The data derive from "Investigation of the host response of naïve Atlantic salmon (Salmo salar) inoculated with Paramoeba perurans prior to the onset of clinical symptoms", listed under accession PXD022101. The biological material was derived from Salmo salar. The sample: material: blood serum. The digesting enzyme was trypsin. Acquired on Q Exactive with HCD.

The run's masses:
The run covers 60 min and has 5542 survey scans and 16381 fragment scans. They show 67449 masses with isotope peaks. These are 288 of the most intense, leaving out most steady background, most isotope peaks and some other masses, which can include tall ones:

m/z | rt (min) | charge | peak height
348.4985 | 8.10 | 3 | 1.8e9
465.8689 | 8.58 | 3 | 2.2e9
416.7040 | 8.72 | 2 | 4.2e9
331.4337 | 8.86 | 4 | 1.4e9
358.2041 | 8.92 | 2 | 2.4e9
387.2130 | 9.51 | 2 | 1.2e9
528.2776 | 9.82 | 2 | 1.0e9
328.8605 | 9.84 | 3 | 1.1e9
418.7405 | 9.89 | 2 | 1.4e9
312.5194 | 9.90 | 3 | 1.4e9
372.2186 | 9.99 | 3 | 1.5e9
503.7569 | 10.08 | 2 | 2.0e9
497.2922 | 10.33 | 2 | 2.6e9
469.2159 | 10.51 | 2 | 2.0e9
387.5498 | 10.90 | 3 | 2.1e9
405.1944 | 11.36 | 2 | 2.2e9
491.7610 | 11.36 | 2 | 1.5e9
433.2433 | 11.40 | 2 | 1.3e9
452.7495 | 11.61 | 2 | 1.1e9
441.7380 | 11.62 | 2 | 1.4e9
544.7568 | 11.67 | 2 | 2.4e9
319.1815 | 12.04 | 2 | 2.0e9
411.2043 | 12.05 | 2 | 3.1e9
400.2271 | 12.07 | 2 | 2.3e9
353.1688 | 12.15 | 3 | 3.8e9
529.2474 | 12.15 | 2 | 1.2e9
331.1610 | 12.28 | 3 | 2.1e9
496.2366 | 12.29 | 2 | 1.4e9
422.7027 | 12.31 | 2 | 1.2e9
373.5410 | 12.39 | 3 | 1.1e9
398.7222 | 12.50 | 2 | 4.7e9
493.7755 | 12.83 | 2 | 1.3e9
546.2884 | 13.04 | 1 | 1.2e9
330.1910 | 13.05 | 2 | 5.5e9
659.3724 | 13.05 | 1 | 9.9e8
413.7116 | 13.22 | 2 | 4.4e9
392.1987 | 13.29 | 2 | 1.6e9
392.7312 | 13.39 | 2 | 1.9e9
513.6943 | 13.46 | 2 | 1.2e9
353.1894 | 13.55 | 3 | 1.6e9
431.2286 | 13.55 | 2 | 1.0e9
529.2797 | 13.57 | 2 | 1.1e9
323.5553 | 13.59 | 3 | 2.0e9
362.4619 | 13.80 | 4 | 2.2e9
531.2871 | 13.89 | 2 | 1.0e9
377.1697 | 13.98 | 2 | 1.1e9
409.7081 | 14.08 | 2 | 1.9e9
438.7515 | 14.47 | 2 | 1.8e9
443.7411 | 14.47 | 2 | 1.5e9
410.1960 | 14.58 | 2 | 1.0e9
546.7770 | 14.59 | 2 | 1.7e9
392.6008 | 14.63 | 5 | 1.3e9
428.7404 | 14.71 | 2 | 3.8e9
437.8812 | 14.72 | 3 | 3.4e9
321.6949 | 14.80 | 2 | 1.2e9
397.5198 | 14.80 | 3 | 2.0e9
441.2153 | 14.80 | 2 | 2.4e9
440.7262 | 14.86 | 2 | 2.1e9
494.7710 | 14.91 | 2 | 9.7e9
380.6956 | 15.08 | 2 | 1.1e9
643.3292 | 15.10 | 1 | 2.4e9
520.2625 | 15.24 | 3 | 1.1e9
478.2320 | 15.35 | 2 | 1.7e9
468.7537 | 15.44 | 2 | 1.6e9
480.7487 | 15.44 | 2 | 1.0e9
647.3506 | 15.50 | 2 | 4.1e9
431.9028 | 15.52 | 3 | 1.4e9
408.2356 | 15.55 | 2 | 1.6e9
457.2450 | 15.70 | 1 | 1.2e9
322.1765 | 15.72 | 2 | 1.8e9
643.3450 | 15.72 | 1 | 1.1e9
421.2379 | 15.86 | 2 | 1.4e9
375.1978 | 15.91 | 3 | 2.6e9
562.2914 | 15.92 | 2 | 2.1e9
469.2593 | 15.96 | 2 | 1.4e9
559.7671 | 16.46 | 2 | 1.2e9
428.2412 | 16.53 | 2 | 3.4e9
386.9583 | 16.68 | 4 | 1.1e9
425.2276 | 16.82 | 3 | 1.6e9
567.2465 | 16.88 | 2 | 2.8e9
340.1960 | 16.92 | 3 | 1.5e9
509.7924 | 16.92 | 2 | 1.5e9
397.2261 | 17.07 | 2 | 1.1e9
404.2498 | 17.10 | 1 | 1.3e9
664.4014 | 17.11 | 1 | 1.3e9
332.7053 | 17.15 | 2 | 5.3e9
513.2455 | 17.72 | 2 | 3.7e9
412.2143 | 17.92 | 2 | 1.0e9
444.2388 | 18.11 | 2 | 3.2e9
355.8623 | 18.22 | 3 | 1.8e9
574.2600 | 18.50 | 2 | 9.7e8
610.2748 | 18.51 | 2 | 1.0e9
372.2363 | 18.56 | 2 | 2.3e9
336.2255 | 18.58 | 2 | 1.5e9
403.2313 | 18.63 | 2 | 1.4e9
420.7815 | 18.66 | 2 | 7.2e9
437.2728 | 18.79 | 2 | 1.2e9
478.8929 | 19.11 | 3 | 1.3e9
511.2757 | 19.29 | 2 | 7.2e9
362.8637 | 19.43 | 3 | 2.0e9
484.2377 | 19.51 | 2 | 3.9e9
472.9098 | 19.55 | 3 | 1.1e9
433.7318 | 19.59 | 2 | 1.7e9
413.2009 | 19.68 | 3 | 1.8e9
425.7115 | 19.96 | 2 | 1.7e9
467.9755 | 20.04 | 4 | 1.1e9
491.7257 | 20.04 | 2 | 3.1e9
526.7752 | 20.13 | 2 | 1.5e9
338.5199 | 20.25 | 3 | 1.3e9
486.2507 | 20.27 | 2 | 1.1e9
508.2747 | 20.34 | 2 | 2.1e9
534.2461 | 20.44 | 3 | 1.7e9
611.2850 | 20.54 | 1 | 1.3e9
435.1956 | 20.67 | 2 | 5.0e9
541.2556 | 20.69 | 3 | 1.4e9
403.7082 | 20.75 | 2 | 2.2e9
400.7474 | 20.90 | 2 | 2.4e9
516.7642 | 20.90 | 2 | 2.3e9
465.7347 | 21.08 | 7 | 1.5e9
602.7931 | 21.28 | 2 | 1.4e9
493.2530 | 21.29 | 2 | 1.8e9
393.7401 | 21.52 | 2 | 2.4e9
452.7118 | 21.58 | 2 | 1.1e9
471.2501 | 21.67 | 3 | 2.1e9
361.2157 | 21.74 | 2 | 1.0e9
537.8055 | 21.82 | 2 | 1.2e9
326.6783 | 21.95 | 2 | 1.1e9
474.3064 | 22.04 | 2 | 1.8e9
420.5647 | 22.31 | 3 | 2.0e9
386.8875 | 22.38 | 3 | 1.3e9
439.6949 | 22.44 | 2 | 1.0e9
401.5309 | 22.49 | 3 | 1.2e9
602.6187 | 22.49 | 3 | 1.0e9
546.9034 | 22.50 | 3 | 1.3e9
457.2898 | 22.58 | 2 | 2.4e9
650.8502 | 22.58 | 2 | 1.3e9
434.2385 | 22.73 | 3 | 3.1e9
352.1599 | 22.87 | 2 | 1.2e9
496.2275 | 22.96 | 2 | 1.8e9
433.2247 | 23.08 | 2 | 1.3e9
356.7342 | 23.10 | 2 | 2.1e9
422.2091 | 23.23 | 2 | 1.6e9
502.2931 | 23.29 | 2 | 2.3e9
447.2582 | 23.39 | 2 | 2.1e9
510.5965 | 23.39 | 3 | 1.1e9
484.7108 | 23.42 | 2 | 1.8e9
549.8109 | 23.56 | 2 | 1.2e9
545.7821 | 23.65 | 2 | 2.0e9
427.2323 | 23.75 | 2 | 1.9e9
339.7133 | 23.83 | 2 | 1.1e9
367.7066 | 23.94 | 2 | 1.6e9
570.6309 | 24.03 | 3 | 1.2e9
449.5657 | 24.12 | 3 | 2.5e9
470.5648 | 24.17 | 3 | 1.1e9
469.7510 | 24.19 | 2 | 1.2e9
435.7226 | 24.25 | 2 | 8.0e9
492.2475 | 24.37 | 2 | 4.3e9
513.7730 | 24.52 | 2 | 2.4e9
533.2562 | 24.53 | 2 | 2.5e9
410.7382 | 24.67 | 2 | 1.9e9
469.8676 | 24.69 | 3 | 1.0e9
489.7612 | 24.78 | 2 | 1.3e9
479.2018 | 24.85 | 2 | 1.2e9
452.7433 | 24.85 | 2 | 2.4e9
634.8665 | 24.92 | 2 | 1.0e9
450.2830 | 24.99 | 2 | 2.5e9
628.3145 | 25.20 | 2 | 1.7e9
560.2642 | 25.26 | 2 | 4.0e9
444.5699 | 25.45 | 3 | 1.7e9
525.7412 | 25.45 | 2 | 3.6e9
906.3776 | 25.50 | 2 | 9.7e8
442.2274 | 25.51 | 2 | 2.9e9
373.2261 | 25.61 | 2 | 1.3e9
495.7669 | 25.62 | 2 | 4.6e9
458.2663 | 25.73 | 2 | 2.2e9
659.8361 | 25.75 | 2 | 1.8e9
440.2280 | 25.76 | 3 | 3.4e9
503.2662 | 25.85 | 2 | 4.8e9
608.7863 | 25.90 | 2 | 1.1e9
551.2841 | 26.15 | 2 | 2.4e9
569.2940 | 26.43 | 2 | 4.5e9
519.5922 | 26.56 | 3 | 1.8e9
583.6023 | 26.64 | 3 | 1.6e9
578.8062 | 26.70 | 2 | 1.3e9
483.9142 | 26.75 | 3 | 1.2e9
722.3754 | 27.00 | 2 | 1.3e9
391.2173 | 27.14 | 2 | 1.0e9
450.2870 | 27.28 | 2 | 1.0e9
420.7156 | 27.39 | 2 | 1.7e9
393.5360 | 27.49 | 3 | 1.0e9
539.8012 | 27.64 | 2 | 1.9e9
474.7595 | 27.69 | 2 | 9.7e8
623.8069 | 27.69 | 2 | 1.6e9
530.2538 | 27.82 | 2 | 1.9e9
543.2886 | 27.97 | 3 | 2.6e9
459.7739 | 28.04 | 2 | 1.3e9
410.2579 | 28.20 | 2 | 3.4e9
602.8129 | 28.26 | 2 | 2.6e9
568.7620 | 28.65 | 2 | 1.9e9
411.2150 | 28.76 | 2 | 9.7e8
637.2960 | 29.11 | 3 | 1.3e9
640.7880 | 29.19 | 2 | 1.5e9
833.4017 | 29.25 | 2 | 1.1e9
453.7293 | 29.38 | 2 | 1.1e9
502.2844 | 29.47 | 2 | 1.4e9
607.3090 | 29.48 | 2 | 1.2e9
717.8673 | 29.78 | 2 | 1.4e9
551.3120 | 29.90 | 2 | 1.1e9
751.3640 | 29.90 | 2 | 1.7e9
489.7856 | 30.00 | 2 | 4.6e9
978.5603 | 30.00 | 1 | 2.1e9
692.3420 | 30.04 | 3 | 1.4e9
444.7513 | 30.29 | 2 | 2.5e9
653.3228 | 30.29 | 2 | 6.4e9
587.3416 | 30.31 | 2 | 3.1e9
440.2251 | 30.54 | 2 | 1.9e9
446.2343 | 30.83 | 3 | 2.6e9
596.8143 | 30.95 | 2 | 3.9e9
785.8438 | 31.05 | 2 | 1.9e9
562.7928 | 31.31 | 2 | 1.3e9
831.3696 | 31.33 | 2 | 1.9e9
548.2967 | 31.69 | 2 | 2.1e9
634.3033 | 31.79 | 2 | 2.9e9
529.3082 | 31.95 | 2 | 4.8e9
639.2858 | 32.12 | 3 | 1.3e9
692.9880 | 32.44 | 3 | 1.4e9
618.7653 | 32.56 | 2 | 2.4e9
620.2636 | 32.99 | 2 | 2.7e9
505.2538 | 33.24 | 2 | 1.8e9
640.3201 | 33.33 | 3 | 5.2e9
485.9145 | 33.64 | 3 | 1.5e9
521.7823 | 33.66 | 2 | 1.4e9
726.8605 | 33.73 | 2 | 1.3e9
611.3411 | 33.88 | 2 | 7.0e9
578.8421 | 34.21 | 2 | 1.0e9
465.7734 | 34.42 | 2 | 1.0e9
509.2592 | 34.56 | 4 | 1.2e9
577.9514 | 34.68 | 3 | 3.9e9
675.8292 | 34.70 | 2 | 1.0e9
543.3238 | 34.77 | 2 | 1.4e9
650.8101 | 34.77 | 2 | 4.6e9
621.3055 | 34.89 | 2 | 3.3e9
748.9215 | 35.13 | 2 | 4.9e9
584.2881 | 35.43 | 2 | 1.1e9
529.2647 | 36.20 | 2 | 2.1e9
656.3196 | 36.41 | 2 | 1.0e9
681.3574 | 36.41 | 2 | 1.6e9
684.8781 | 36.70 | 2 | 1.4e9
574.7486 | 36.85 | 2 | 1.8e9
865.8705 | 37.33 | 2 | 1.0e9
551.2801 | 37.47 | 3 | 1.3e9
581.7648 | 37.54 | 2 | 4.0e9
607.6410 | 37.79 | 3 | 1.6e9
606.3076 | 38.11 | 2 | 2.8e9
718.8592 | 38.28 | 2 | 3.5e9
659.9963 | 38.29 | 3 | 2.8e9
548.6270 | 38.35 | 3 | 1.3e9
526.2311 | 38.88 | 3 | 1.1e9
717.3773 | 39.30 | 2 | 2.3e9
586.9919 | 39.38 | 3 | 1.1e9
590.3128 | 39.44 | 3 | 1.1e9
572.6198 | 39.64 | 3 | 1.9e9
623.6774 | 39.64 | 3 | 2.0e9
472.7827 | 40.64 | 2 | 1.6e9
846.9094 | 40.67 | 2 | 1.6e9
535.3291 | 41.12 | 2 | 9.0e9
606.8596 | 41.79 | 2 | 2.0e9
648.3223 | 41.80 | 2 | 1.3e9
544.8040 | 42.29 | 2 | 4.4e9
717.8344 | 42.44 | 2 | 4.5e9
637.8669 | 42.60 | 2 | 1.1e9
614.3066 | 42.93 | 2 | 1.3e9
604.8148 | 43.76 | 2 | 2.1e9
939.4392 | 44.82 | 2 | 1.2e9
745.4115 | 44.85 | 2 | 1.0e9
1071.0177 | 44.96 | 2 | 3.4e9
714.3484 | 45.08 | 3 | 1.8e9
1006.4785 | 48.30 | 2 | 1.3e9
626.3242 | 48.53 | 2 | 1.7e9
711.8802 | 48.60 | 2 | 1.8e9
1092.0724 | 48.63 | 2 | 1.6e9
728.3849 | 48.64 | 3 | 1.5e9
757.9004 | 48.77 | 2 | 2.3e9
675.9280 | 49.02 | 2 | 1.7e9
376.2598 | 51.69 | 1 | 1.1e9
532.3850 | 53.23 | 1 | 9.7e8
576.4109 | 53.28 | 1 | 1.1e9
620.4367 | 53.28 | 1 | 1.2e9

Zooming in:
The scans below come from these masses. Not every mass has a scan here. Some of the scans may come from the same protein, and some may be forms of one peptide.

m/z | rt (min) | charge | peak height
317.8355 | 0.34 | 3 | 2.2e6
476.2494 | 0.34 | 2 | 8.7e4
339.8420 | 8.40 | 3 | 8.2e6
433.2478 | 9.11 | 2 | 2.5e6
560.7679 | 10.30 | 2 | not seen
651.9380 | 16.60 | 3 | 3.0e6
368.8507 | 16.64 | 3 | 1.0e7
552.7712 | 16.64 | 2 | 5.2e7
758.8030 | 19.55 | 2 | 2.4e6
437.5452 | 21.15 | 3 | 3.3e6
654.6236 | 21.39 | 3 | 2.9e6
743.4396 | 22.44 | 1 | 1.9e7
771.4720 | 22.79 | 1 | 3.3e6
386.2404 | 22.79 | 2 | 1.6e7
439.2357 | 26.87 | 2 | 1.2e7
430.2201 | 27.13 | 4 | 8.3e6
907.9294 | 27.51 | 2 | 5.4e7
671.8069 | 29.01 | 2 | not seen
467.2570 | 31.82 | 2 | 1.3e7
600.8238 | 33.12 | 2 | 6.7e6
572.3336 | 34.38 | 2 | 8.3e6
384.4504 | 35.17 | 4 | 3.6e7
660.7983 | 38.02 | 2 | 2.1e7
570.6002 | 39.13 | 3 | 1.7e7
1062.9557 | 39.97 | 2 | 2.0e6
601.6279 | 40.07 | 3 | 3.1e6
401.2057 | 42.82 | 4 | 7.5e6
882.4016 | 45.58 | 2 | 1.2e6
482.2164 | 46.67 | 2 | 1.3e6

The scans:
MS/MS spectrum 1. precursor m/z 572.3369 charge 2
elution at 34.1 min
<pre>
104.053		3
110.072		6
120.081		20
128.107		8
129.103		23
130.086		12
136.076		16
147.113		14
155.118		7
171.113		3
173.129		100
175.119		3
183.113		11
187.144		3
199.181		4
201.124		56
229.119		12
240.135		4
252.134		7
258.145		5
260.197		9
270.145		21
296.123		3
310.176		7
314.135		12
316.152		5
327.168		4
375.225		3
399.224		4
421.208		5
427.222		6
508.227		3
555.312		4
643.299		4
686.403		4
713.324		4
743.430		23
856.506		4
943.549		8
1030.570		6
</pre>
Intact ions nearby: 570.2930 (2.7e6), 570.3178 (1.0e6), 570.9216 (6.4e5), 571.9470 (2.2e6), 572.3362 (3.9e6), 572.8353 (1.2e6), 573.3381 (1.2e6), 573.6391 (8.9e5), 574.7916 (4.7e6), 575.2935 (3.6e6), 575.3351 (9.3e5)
Identified fragments: 147.113 = y1, 260.197 = y2, 375.225 = y3, 686.403 = y6, 743.430 = y7, 856.506 = y8, 943.549 = y9, 1030.570 = y10, 201.124 = b2, 129.103 = y1-H2O, 130.086 = y1-NH3, 555.312 = y5-H2O, 183.113 = b2-H2O, 270.145 = b3-H2O, 173.129 = a2, 171.113 = internal IG, 229.119 = internal DL, 240.135 = internal SIG-H2O, 258.145 = internal SIG, 296.123 = internal PTD-H2O, 314.135 = internal PTD, 427.222 = internal LPTD
ID: ISSIGLPTDLK - confident, 99%

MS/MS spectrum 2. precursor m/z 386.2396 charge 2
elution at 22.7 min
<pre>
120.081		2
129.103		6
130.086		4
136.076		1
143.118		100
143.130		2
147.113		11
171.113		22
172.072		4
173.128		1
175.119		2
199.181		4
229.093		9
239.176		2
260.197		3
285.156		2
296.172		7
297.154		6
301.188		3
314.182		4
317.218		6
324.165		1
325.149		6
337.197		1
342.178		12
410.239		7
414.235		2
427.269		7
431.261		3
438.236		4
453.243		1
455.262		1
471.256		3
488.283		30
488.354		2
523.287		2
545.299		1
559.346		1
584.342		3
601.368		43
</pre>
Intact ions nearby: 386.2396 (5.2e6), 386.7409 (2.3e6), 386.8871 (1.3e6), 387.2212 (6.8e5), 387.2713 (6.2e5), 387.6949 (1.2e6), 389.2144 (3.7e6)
Identified fragments: 147.113 = y1, 260.197 = y2, 317.218 = y3, 431.261 = y4, 488.283 = y5, 601.368 = y6, 301.188 = y6^2+, 171.113 = b2, 455.262 = b5, 129.103 = y1-H2O, 130.086 = y1-NH3, 414.235 = y4-NH3, 471.256 = y5-NH3, 584.342 = y6-NH3, 438.236 = b5-NH3, 143.118 = a2, 427.269 = a5, 172.072 = internal GN, 229.093 = internal GNG, 285.156 = internal LGN, 342.178 = internal LGNG
ID: GLLGNGIK - confident, 99%

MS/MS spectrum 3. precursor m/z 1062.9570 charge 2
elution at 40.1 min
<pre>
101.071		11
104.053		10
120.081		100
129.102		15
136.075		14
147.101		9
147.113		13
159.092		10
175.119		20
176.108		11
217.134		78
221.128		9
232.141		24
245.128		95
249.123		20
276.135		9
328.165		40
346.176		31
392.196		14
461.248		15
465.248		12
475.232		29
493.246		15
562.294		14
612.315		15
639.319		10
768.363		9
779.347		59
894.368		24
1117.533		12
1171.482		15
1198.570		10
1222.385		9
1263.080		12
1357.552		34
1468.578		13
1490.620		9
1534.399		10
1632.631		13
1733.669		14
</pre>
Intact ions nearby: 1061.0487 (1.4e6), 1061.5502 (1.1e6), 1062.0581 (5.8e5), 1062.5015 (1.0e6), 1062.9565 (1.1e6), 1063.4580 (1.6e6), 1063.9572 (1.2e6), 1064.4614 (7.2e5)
Identified fragments: 175.119 = y1, 232.141 = y2, 461.248 = y4, 562.294 = y5, 779.347 = y7, 894.368 = y8, 1171.482 = y10, 1357.552 = y12, 245.128 = b2, 392.196 = b3, 493.246 = b4, 768.363 = b6, 1468.578 = y13-NH3, 475.232 = b4-H2O, 217.134 = a2, 465.248 = a4, 221.128 = internal FT-CO, 249.123 = internal FT, 276.135 = internal FQ, 328.165 = internal PFT-H2O, 346.176 = internal PFT, 101.071 = immonium Q, 120.081 = immonium F, 136.075 = immonium Y
ID: FPFTFQGENYDGC[Carbamidomethyl]TTQGR - confident, 99%

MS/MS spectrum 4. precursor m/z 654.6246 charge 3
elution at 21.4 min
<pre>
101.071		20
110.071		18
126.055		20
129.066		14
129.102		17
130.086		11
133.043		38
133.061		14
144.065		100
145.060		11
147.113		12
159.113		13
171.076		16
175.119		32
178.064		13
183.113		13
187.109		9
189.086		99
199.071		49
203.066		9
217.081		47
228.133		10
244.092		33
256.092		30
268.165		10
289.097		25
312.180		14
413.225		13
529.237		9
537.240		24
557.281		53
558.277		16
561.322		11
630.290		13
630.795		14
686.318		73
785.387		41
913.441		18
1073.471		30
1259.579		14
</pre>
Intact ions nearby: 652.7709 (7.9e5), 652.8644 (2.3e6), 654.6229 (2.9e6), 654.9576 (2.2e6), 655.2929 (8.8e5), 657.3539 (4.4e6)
Identified fragments: 175.119 = y1, 312.180 = y2, 413.225 = y3, 557.281 = y5, 686.318 = y6, 785.387 = y7, 913.441 = y8, 1073.471 = y9, 537.240 = y9^2+, 1259.579 = y11, 630.290 = y11^2+, 217.081 = b2, 199.071 = b2-H2O, 256.092 = b3-H2O, 189.086 = a2, 145.060 = internal GS, 159.113 = internal VS-CO, 187.109 = internal VS, 203.066 = internal SD, 228.133 = internal QV, 244.092 = internal DQ, 289.097 = internal C[Carbamidomethyl]Q, 101.071 = immonium Q, 110.071 = immonium H, 133.043 = immonium C(cam), 630.795 = y11^2+ isotope
ID: DTGSDQVSVC[Carbamidomethyl]QVEGSTHR - confident, 99%

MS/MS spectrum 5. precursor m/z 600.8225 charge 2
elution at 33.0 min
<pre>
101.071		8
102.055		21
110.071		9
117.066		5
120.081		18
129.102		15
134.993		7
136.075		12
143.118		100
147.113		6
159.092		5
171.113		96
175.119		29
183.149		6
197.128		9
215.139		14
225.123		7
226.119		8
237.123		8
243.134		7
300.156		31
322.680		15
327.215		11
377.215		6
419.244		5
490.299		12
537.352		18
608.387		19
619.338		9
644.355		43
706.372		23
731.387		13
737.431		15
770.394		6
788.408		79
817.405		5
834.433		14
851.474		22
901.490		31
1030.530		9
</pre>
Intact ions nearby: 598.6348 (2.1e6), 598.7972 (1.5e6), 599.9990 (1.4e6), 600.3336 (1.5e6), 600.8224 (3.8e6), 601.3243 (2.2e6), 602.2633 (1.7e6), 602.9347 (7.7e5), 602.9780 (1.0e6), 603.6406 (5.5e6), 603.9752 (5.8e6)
Identified fragments: 175.119 = y1, 419.244 = y3, 644.355 = y5, 322.680 = y5^2+, 731.387 = y6, 788.408 = y7, 901.490 = y8, 1030.530 = y9, 171.113 = b2, 300.156 = b3, 770.394 = y7-H2O, 143.118 = a2, 215.139 = internal LE-CO, 225.123 = internal LE-H2O, 226.119 = internal PQ, 243.134 = internal LE, 101.071 = immonium Q, 102.055 = immonium E
ID: GLELGSPQMIR - confident, 99%
Likely co-fragmented peptide: RVAPLAENLQSELTTR/3 at m/z 600.00, with 327.215 = b3, 377.215 = y3, 490.299 = y4, 537.352 = b5, 608.387 = b6, 619.338 = y5, 706.372 = y6, 737.431 = b7, 834.433 = y7, 851.474 = b8

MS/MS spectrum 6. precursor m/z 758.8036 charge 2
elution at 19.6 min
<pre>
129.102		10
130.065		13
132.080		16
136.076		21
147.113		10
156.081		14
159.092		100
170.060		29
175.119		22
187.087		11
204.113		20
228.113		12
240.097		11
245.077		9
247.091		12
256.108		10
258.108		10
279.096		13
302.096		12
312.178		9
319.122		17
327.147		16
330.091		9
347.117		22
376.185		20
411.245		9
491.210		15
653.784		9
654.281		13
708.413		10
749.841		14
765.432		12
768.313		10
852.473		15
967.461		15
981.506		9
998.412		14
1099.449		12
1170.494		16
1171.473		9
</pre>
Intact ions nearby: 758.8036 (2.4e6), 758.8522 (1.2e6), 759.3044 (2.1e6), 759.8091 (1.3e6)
Identified fragments: 147.113 = y1, 376.185 = y3, 491.210 = y4, 654.281 = y5, 768.313 = y6, 998.412 = y8, 1099.449 = y9, 1170.494 = y10, 347.117 = b2, 129.102 = y1-H2O, 319.122 = a2, 279.096 = internal YD, 136.076 = immonium Y, 159.092 = immonium W
ID: WC[Carbamidomethyl]ATTENYDNDK - confident, 99%
Likely co-fragmented peptide: QEYDESGPSIVHR/2 at m/z 758.85, with 175.119 = y1, 258.108 = b2, 312.178 = y2, 411.245 = y3, 708.413 = y6, 765.432 = y7, 852.473 = y8, 981.506 = y9

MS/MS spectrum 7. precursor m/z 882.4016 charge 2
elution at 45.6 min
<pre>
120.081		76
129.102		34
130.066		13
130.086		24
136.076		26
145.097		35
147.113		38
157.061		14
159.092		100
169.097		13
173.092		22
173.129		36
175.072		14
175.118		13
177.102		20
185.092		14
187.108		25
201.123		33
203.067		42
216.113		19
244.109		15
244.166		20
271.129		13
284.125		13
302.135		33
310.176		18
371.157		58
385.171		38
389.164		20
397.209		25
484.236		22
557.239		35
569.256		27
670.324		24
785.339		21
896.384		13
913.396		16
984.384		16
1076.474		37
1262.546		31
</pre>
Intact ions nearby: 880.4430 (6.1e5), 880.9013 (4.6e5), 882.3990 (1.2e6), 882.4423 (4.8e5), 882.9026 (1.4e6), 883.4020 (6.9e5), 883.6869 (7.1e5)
Identified fragments: 147.113 = y1, 310.176 = y2, 397.209 = y3, 557.239 = y4, 670.324 = y5, 1076.474 = y8, 1262.546 = y9, 203.067 = b2, 302.135 = b3, 389.164 = b4, 129.102 = y1-H2O, 130.086 = y1-NH3, 896.384 = y7-NH3, 284.125 = b3-H2O, 371.157 = b4-H2O, 484.236 = b5-H2O, 175.072 = a2, 169.097 = internal VS-H2O, 173.129 = internal SL-CO, 187.108 = internal VS, 201.123 = internal SL, 136.076 = immonium Y, 159.092 = immonium W
ID: SDVSLWYQDLC[Carbamidomethyl]SYK - confident, 99%

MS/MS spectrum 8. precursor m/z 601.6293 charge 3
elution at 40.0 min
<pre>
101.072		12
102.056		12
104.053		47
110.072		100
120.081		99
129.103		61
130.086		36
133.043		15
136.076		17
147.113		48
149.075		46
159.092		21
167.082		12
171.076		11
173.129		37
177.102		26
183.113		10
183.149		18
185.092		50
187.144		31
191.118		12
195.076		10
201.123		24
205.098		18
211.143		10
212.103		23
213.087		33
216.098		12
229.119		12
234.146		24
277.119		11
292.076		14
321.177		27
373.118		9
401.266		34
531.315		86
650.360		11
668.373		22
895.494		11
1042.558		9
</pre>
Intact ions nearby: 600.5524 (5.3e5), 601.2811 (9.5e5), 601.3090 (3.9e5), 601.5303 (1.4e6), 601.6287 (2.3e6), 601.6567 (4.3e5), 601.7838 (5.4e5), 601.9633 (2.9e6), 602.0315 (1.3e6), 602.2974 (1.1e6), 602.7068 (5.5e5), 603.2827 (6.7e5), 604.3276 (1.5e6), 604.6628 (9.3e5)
Identified fragments: 147.113 = y1, 234.146 = y2, 321.177 = y3, 531.315 = y5, 668.373 = y6, 895.494 = y8, 213.087 = b2, 129.103 = y1-H2O, 130.086 = y1-NH3, 650.360 = y6-H2O, 195.076 = b2-H2O, 185.092 = a2, 173.129 = internal LS-CO, 177.102 = internal GF-CO, 183.113 = internal LS-H2O, 183.149 = internal PL-CO, 201.123 = internal LS, 205.098 = internal GF, 211.143 = internal PL, 212.103 = internal PN, 216.098 = internal NT, 277.119 = internal FE, 102.056 = immonium E, 110.072 = immonium H, 120.081 = immonium F
ID: DPNTGFEFNLHPLSSK - confident, 99%

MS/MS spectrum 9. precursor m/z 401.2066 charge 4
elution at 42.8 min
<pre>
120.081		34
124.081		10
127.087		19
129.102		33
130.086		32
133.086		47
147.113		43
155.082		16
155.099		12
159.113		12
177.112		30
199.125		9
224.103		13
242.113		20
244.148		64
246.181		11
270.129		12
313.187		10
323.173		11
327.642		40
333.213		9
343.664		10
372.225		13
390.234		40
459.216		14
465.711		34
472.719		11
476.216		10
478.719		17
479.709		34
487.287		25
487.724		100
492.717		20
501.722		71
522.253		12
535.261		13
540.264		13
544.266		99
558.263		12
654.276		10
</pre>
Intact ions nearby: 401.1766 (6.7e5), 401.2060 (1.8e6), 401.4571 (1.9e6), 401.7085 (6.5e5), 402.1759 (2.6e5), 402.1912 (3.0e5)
Identified fragments: -
ID: unidentified

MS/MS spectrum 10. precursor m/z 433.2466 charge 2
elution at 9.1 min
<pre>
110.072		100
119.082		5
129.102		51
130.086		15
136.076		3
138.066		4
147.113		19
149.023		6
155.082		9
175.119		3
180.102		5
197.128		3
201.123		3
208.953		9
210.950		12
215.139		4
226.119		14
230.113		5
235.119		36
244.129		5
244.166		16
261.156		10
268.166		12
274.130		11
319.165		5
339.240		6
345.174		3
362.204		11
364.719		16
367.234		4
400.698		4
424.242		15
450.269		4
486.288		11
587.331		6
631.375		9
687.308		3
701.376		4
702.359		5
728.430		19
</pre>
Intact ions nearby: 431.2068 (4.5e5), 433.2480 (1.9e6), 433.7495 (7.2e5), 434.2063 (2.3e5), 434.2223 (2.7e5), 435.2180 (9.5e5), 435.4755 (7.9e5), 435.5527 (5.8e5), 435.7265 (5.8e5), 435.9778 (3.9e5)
Identified fragments: 147.113 = y1, 261.156 = y2, 362.204 = y3, 631.375 = y6, 728.430 = y7, 364.719 = y7^2+, 235.119 = b2, 129.102 = y1-H2O, 130.086 = y1-NH3, 244.129 = y2-NH3, 345.174 = y3-NH3, 274.130 = b3-H2O, 486.288 = b5-H2O, 587.331 = b6-H2O, 701.376 = b7-H2O, 702.359 = b7-NH3, 424.242 = p-H2O^2+, 155.082 = internal PG, 201.123 = internal VT, 268.166 = internal PGL, 367.234 = internal PGLV, 110.072 = immonium H
ID: HPGLVTNK - confident, 99%

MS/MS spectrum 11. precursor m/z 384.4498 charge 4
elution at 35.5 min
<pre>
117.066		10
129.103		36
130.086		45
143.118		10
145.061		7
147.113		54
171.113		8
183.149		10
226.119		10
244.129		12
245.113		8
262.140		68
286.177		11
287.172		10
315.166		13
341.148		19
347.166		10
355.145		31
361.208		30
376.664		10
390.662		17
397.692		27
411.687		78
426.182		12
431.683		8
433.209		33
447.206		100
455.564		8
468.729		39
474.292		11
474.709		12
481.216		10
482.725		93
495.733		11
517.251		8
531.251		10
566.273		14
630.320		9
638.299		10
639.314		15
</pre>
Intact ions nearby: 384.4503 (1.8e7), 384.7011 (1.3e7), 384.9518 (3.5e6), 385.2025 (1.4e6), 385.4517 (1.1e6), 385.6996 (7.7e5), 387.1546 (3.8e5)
Identified fragments: -
ID: none found

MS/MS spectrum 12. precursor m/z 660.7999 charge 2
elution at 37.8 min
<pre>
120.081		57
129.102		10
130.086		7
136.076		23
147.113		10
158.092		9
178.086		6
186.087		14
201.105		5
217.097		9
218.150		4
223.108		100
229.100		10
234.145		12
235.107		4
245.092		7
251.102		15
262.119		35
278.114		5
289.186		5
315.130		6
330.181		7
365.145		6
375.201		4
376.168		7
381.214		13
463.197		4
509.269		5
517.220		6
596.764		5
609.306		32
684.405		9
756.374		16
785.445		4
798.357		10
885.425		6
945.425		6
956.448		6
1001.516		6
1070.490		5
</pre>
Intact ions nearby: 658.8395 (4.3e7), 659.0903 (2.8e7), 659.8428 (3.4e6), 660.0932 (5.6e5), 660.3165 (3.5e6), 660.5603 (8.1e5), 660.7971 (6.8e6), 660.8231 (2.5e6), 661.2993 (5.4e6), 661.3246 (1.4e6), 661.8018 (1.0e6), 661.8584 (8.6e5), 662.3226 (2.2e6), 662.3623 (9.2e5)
Identified fragments: 147.113 = y1, 234.145 = y2, 381.214 = y3, 609.306 = y5, 756.374 = y6, 885.425 = y7, 956.448 = y8, 1070.490 = y9, 251.102 = b2, 365.145 = b3, 129.102 = y1-H2O, 130.086 = y1-NH3, 223.108 = a2, 158.092 = internal NA-CO, 186.087 = internal NA, 201.105 = internal PM-CO, 217.097 = internal FS-H2O, 229.100 = internal PM, 235.107 = internal FS, 278.114 = internal YN, 315.130 = internal NAE, 376.168 = internal FPM, 463.197 = internal PMFS, 120.081 = immonium F, 136.076 = immonium Y
ID: SYNAEFPMFSK - confident, 99%

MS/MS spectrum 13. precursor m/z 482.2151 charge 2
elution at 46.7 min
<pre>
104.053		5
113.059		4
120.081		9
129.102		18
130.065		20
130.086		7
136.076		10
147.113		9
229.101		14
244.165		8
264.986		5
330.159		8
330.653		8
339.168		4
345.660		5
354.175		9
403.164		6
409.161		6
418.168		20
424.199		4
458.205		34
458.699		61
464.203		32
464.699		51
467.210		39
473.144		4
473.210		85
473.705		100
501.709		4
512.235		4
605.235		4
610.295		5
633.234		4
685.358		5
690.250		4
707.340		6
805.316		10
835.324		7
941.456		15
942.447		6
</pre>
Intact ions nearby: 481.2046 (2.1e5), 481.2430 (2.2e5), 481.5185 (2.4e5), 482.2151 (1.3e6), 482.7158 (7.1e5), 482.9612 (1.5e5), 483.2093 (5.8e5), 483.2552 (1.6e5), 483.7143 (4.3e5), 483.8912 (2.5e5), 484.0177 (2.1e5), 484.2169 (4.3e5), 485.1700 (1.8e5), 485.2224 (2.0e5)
Identified fragments: 147.113 = y1, 244.165 = y2, 835.324 = y8, 418.168 = y8^2+, 605.235 = b6, 409.161 = b8^2+, 129.102 = y1-H2O, 130.086 = y1-NH3, 473.210 = p-H2O^2+, 473.705 = p-NH3^2+
ID: KGGDC[Carbamidomethyl]SDPK - doubtful, 25%

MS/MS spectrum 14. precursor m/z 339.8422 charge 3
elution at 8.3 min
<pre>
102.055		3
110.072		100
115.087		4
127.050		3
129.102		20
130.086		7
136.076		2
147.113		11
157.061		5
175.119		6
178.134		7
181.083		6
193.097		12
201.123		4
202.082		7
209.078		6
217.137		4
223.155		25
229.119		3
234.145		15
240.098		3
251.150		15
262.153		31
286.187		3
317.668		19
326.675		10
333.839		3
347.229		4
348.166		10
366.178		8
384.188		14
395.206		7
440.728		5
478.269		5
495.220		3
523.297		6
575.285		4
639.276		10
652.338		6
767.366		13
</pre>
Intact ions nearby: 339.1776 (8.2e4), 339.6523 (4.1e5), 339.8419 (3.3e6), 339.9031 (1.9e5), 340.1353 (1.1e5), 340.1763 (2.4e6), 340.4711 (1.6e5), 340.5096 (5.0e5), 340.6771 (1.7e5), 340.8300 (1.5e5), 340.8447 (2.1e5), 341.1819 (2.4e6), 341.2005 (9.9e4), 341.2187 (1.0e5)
Identified fragments: 175.119 = y1, 652.338 = y5, 326.675 = y5^2+, 767.366 = y6, 384.188 = y6^2+, 440.728 = y7^2+, 251.150 = b2, 366.178 = b3, 317.668 = y5-H2O^2+, 348.166 = b3-H2O, 223.155 = a2, 333.839 = p-H2O^3+, 201.123 = internal LD-CO, 229.119 = internal LD, 110.072 = immonium H, 136.076 = immonium Y
ID: HLDSVQYR - tentative, 60%

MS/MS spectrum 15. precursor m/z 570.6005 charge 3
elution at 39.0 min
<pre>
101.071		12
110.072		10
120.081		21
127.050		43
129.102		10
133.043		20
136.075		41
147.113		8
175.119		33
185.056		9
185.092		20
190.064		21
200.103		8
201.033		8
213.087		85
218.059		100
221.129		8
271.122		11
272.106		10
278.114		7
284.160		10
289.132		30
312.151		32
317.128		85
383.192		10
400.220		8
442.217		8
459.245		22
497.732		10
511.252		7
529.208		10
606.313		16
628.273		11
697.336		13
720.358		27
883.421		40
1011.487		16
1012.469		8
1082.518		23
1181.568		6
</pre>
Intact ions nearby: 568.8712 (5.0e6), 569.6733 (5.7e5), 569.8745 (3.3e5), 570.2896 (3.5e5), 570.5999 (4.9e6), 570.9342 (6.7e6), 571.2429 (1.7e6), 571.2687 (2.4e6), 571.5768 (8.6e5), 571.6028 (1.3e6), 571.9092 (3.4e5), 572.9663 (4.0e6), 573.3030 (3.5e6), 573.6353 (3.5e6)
Identified fragments: 175.119 = y1, 459.245 = y3, 606.313 = y4, 720.358 = y5, 883.421 = y6, 442.217 = y6^2+, 1011.487 = y7, 1082.518 = y8, 697.336 = y11^2+, 218.059 = b2, 317.128 = b3, 529.208 = b5, 628.273 = b6, 497.732 = y7-NH3^2+, 133.043 = a1, 190.064 = a2, 289.132 = a3, 185.092 = internal PD-CO, 200.103 = internal AQ, 213.087 = internal PD, 278.114 = internal YN, 383.192 = internal PDVA, 511.252 = internal PDVAQ, 101.071 = immonium Q, 110.072 = immonium H, 120.081 = immonium F, 136.075 = immonium Y
ID: C[Carbamidomethyl]GVPDVAQYNFFHR - confident, 99%

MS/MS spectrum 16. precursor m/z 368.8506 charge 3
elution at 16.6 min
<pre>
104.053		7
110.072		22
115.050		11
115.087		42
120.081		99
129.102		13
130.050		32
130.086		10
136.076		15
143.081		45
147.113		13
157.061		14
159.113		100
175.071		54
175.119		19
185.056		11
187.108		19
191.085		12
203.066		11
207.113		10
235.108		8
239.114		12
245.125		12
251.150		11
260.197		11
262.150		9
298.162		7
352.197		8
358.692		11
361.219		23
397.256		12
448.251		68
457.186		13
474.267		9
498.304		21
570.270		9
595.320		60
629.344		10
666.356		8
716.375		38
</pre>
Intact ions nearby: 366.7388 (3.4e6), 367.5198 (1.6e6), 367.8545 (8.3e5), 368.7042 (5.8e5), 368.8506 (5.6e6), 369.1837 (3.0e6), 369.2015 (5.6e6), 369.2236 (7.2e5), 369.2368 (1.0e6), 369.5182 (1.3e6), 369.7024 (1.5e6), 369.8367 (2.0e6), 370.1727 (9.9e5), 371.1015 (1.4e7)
Identified fragments: 147.113 = y1, 260.197 = y2, 397.256 = y3, 498.304 = y4, 629.344 = y5, 716.375 = y6, 358.692 = y6^2+, 203.066 = b2, 129.102 = y1-H2O, 130.086 = y1-NH3, 185.056 = b2-H2O, 175.071 = a2, 352.197 = internal THL, 457.186 = internal SMTH, 104.053 = immonium M, 110.072 = immonium H
ID: DSSVSMTHLK - confident, 99%
Likely co-fragmented peptide: AAFSVSR/2 at m/z 369.20, with 143.081 = b2, 175.119 = y1, 262.150 = y2, 361.219 = y3, 448.251 = y4, 595.320 = y5, 666.356 = y6

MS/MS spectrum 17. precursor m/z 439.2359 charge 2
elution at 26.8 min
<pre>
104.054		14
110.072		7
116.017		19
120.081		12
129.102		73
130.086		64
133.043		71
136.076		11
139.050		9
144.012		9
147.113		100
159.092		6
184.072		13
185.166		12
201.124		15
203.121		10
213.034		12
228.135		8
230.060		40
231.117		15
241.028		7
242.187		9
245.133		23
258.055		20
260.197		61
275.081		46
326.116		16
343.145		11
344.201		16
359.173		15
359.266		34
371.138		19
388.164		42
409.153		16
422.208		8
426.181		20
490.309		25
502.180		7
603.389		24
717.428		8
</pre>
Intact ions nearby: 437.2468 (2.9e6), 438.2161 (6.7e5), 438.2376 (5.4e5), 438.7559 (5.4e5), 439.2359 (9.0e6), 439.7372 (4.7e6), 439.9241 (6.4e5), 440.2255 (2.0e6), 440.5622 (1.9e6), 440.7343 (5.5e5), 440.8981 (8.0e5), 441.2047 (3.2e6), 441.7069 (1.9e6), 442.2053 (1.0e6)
Identified fragments: 147.113 = y1, 260.197 = y2, 359.266 = y3, 490.309 = y4, 603.389 = y5, 717.428 = y6, 275.081 = b2, 388.164 = b3, 129.102 = y1-H2O, 130.086 = y1-NH3, 242.187 = y2-H2O, 258.055 = b2-NH3, 371.138 = b3-NH3, 502.180 = b4-NH3, 133.043 = a1, 203.121 = internal MV-CO, 228.135 = internal NL, 231.117 = internal MV, 245.133 = internal LM, 344.201 = internal LMV, 359.173 = internal NLM, 104.054 = immonium M
ID: C[Carbamidomethyl]NLMVLK - confident, 99%

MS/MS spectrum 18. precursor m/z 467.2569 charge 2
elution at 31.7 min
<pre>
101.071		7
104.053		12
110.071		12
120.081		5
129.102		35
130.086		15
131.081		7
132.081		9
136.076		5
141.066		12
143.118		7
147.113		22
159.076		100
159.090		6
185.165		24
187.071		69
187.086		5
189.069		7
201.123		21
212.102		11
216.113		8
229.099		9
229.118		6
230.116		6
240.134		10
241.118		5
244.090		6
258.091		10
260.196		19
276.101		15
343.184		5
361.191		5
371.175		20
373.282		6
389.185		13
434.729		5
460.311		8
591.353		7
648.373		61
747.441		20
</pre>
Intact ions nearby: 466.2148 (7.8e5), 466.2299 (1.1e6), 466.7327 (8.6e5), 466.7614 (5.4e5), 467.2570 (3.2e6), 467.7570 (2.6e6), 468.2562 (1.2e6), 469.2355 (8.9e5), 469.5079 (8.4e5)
Identified fragments: 147.113 = y1, 260.196 = y2, 373.282 = y3, 460.311 = y4, 591.353 = y5, 648.373 = y6, 747.441 = y7, 187.071 = b2, 129.102 = y1-H2O, 130.086 = y1-NH3, 159.076 = a2, 189.069 = internal GM, 201.123 = internal SL, 258.091 = internal GMS-H2O, 276.101 = internal GMS, 389.185 = internal GMSL, 104.053 = immonium M
ID: DAVGMSLIK - confident, 99%

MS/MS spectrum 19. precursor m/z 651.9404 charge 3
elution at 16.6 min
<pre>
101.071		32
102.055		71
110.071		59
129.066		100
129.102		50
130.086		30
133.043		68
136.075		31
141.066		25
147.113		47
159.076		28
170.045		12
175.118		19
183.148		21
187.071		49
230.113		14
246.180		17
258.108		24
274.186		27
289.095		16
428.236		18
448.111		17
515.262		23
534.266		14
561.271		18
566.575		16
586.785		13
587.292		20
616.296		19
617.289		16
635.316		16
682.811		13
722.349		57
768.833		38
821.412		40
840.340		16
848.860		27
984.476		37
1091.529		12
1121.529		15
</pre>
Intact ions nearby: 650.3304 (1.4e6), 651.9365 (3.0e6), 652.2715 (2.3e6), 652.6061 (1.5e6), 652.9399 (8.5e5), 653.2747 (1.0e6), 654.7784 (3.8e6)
Identified fragments: 147.113 = y1, 246.180 = y2, 534.266 = y4, 635.316 = y5, 722.349 = y6, 821.412 = y7, 984.476 = y8, 1121.529 = y9, 561.271 = y9^2+, 682.811 = y11^2+, 768.833 = y13^2+, 848.860 = y14^2+, 129.066 = b2, 258.108 = b3, 129.102 = y1-H2O, 130.086 = y1-NH3, 616.296 = y10-H2O^2+, 840.340 = y14-NH3^2+, 101.071 = a2, 230.113 = a3, 159.076 = internal GE-CO, 187.071 = internal GE, 289.095 = internal C[Carbamidomethyl]Q, 448.111 = internal C[Carbamidomethyl]GDD, 102.055 = immonium E, 110.071 = immonium H, 133.043 = immonium C(cam), 136.075 = immonium Y
ID: AGEC[Carbamidomethyl]GDDQHYVSTC[Carbamidomethyl]QVK - confident, 99%

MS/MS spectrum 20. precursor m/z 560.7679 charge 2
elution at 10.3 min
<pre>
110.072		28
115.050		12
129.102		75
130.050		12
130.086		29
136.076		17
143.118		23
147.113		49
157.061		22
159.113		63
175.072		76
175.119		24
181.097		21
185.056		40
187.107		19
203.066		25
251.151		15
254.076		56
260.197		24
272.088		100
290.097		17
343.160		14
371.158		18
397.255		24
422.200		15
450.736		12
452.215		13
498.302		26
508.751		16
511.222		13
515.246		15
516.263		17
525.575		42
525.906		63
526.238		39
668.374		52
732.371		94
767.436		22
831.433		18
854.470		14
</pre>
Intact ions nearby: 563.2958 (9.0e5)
Against scan 16, this peptide measures about 15.99 Da heavier. Recurring here: scan 16's b2, y1, y2, y3 and y4. Moved by the same mass: scan 16's y6 to 732.371.
Identified fragments: 147.113 = y1, 260.197 = y2, 397.255 = y3, 498.302 = y4, 732.371 = y6, 831.433 = y7, 203.066 = b2, 290.097 = b3, 129.102 = y1-H2O, 130.086 = y1-NH3, 668.374 = y6-CH4SO, 767.436 = y7-CH4SO, 854.470 = y8-CH4SO, 450.736 = y8-H2O^2+, 185.056 = b2-H2O, 272.088 = b3-H2O, 371.158 = b4-H2O, 175.072 = a2, 159.113 = internal SV-CO, 187.107 = internal SV, 251.151 = internal HL, 110.072 = immonium H
ID: DSSVSM[Oxidation]THLK - confident, 99%

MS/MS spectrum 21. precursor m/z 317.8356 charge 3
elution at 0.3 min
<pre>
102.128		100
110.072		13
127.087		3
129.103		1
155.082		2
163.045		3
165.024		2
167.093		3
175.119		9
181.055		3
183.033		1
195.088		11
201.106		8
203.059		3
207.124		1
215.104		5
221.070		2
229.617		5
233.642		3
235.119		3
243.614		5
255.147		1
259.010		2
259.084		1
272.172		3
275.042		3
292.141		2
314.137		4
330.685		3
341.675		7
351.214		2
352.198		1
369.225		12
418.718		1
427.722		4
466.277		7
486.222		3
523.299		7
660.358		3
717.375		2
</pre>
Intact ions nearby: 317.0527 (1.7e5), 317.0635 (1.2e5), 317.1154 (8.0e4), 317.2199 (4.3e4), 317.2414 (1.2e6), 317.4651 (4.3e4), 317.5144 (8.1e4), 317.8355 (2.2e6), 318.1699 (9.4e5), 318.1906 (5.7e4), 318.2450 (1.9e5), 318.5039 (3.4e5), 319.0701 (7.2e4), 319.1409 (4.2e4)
Identified fragments: 175.119 = y1, 272.172 = y2, 369.225 = y3, 466.277 = y4, 233.642 = y4^2+, 523.299 = y5, 660.358 = y6, 330.685 = y6^2+, 717.375 = y7, 427.722 = y8^2+, 235.119 = b2, 292.141 = b3, 215.104 = b4^2+, 486.222 = b5, 243.614 = b5^2+, 255.147 = y2-NH3, 351.214 = y3-H2O, 352.198 = y3-NH3, 207.124 = a2, 110.072 = immonium H
ID: PHGHGPPPR - fairly confident, 90%

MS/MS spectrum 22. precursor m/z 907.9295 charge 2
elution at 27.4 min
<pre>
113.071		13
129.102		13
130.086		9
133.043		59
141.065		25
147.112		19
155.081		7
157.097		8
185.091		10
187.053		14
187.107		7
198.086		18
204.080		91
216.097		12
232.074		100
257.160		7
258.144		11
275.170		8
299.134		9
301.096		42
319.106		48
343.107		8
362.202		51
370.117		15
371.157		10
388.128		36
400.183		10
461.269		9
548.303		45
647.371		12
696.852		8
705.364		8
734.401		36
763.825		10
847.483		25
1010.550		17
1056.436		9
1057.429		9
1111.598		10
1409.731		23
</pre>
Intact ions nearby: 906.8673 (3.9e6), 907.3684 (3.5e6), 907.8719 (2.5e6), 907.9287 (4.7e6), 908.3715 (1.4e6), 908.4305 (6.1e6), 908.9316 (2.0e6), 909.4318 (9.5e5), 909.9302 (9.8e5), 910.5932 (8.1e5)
Identified fragments: 147.112 = y1, 275.170 = y2, 362.202 = y3, 461.269 = y4, 548.303 = y5, 647.371 = y6, 734.401 = y7, 847.483 = y8, 1010.550 = y9, 1111.598 = y10, 1409.731 = y13, 705.364 = y13^2+, 232.074 = b2, 319.106 = b3, 129.102 = y1-H2O, 130.086 = y1-NH3, 257.160 = y2-H2O, 258.144 = y2-NH3, 696.852 = y13-NH3^2+, 301.096 = b3-H2O, 388.128 = b4-H2O, 133.043 = a1, 204.080 = a2, 157.097 = internal SP-CO, 185.091 = internal SP, 187.107 = internal SV, 198.086 = internal NT-H2O, 216.097 = internal NT, 299.134 = internal PSN, 400.183 = internal PSNT
ID: C[Carbamidomethyl]ASSPSNTYLSVSVSQK - leaning, 75%

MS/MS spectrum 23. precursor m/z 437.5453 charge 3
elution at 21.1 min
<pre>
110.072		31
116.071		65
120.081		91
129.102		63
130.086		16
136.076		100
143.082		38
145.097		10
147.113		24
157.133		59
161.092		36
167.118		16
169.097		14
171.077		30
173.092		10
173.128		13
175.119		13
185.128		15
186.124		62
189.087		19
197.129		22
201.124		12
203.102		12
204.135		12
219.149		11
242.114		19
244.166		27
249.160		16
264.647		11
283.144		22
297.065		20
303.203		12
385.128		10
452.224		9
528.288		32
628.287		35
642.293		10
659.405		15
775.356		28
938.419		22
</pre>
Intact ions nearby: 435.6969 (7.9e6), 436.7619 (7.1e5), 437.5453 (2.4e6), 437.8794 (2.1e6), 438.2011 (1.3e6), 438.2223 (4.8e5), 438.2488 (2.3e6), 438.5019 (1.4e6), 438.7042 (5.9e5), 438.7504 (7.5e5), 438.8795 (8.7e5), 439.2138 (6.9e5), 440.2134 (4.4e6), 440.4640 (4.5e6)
Identified fragments: 147.113 = y1, 244.166 = y2, 628.287 = y5, 775.356 = y6, 938.419 = y7, 189.087 = b2, 129.102 = y1-H2O, 130.086 = y1-NH3, 171.077 = b2-H2O, 242.114 = b3-H2O, 161.092 = a2, 145.097 = internal TA-CO, 157.133 = internal AI-CO, 173.092 = internal TA, 185.128 = internal AI, 385.128 = internal SC[Carbamidomethyl]H, 110.072 = immonium H, 120.081 = immonium F, 136.076 = immonium Y
ID: STAIYFSC[Carbamidomethyl]HPK - confident, 99%

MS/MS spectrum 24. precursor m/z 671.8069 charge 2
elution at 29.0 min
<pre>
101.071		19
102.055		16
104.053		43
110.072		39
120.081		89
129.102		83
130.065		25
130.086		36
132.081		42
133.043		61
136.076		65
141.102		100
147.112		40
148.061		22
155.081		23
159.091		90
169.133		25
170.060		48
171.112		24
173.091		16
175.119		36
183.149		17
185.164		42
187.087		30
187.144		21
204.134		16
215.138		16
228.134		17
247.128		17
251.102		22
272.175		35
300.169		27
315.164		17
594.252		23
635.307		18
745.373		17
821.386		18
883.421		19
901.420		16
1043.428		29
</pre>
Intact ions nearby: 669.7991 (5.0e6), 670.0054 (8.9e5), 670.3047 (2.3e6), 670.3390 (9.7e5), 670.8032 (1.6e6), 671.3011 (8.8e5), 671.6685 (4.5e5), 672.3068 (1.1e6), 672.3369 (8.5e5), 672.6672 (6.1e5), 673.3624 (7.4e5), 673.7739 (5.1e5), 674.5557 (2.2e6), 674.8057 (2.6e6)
Identified fragments: 147.112 = y1, 883.421 = y8, 1043.428 = y9, 300.169 = b2, 129.102 = y1-H2O, 130.086 = y1-NH3, 272.175 = a2, 120.081 = immonium F, 133.043 = immonium C(cam), 159.091 = immonium W
ID: LWC[Carbamidomethyl]ATTSDFNK - fairly confident, 90%

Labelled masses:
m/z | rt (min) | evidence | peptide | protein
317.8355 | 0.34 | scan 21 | PHGHGPPPR | ahsg1
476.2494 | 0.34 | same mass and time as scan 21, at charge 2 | PHGHGPPPR | ahsg1
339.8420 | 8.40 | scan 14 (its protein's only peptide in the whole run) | HLDSVQYR (uncertain) | Methylosome protein WDR77 (A0A1S3LC33), if the peptide is right (rests on one peptide)
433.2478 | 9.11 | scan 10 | HPGLVTNK | proza
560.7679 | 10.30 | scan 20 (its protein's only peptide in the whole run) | DSSVSM[Oxidation]THLK | Uncharacterized protein isoform X1 (A0ABM3EY48) (rests on one peptide)
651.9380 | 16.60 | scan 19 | AGEC[Carbamidomethyl]GDDQHYVSTC[Carbamidomethyl]QVK | Cation-independent mannose-6-phosphate receptor isoform X1 (A0A1S3M9P5)
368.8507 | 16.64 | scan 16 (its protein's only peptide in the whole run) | DSSVSMTHLK | Uncharacterized protein isoform X1 (A0ABM3EY48) (rests on one peptide)
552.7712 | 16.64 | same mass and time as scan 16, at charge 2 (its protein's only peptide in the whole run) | DSSVSMTHLK | Uncharacterized protein isoform X1 (A0ABM3EY48) (rests on one peptide)
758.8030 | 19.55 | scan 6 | WC[Carbamidomethyl]ATTENYDNDK | 72 kDa type IV collagenase (A0A1S3KVU5)
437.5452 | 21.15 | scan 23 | STAIYFSC[Carbamidomethyl]HPK | Cation-independent mannose-6-phosphate receptor isoform X1 (A0A1S3M9P5)
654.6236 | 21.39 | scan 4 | DTGSDQVSVC[Carbamidomethyl]QVEGSTHR | Cation-independent mannose-6-phosphate receptor isoform X1 (A0A1S3M9P5)
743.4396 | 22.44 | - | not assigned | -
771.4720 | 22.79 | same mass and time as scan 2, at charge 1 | GLLGNGIK | gpx4a
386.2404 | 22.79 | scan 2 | GLLGNGIK | gpx4a
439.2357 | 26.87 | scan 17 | C[Carbamidomethyl]NLMVLK | 72 kDa type IV collagenase (A0A1S3KVU5)
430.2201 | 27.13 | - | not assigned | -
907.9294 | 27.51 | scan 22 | C[Carbamidomethyl]ASSPSNTYLSVSVSQK (uncertain) | -
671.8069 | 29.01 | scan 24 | LWC[Carbamidomethyl]ATTSDFNK | Cation-independent mannose-6-phosphate receptor isoform X1 (A0A1S3M9P5)
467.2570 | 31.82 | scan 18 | DAVGMSLIK | Glycerol-3-phosphate dehydrogenase [NAD(+)] (Q98SJ9)
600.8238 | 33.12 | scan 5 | GLELGSPQMIR | Cation-independent mannose-6-phosphate receptor isoform X1 (A0A1S3M9P5)
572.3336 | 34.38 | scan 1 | ISSIGLPTDLK | 72 kDa type IV collagenase (A0A1S3KVU5)
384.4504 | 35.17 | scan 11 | not assigned | -
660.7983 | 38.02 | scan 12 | SYNAEFPMFSK | gpx4a
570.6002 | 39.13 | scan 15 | C[Carbamidomethyl]GVPDVAQYNFFHR | 72 kDa type IV collagenase (A0A1S3KVU5)
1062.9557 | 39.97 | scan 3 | FPFTFQGENYDGC[Carbamidomethyl]TTQGR | 72 kDa type IV collagenase (A0A1S3KVU5)
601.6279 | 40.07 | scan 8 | DPNTGFEFNLHPLSSK | Cation-independent mannose-6-phosphate receptor isoform X1 (A0A1S3M9P5)
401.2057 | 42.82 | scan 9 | not assigned | -
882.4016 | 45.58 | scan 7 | SDVSLWYQDLC[Carbamidomethyl]SYK | Cation-independent mannose-6-phosphate receptor isoform X1 (A0A1S3M9P5)
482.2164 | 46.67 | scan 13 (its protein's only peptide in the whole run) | KGGDC[Carbamidomethyl]SDPK (only a guess) | Nuclear factor NF-kappa-B p100 subunit isoform X1 (A0A1S3RZK5), if the peptide is right (rests on one peptide)

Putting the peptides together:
- Scans 1, 3, 6, 15 and 17: 5 peptides of 72 kDa type IV collagenase (LOC106562416, A0A1S3KVU5). These scans cover residues 66-72, 103-116, 294-311, 317-328 and 554-564 of its 659 residues.
- Scans 2 and 12: 2 peptides of phospholipid-hydroperoxide glutathione peroxidase (gpx4a, A0A1S3MM00). These scans cover residues 125-135 and 158-165 of its 200 residues.
- Scans 4, 5, 7, 8, 19, 23 and 24: 7 peptides of Cation-independent mannose-6-phosphate receptor isoform X1 (LOC106571395, A0A1S3M9P5). These scans cover residues 36-49, 369-385, 941-956, 1274-1291, 1324-1334, 1776-1786 and 1932-1942 of its 2509 residues.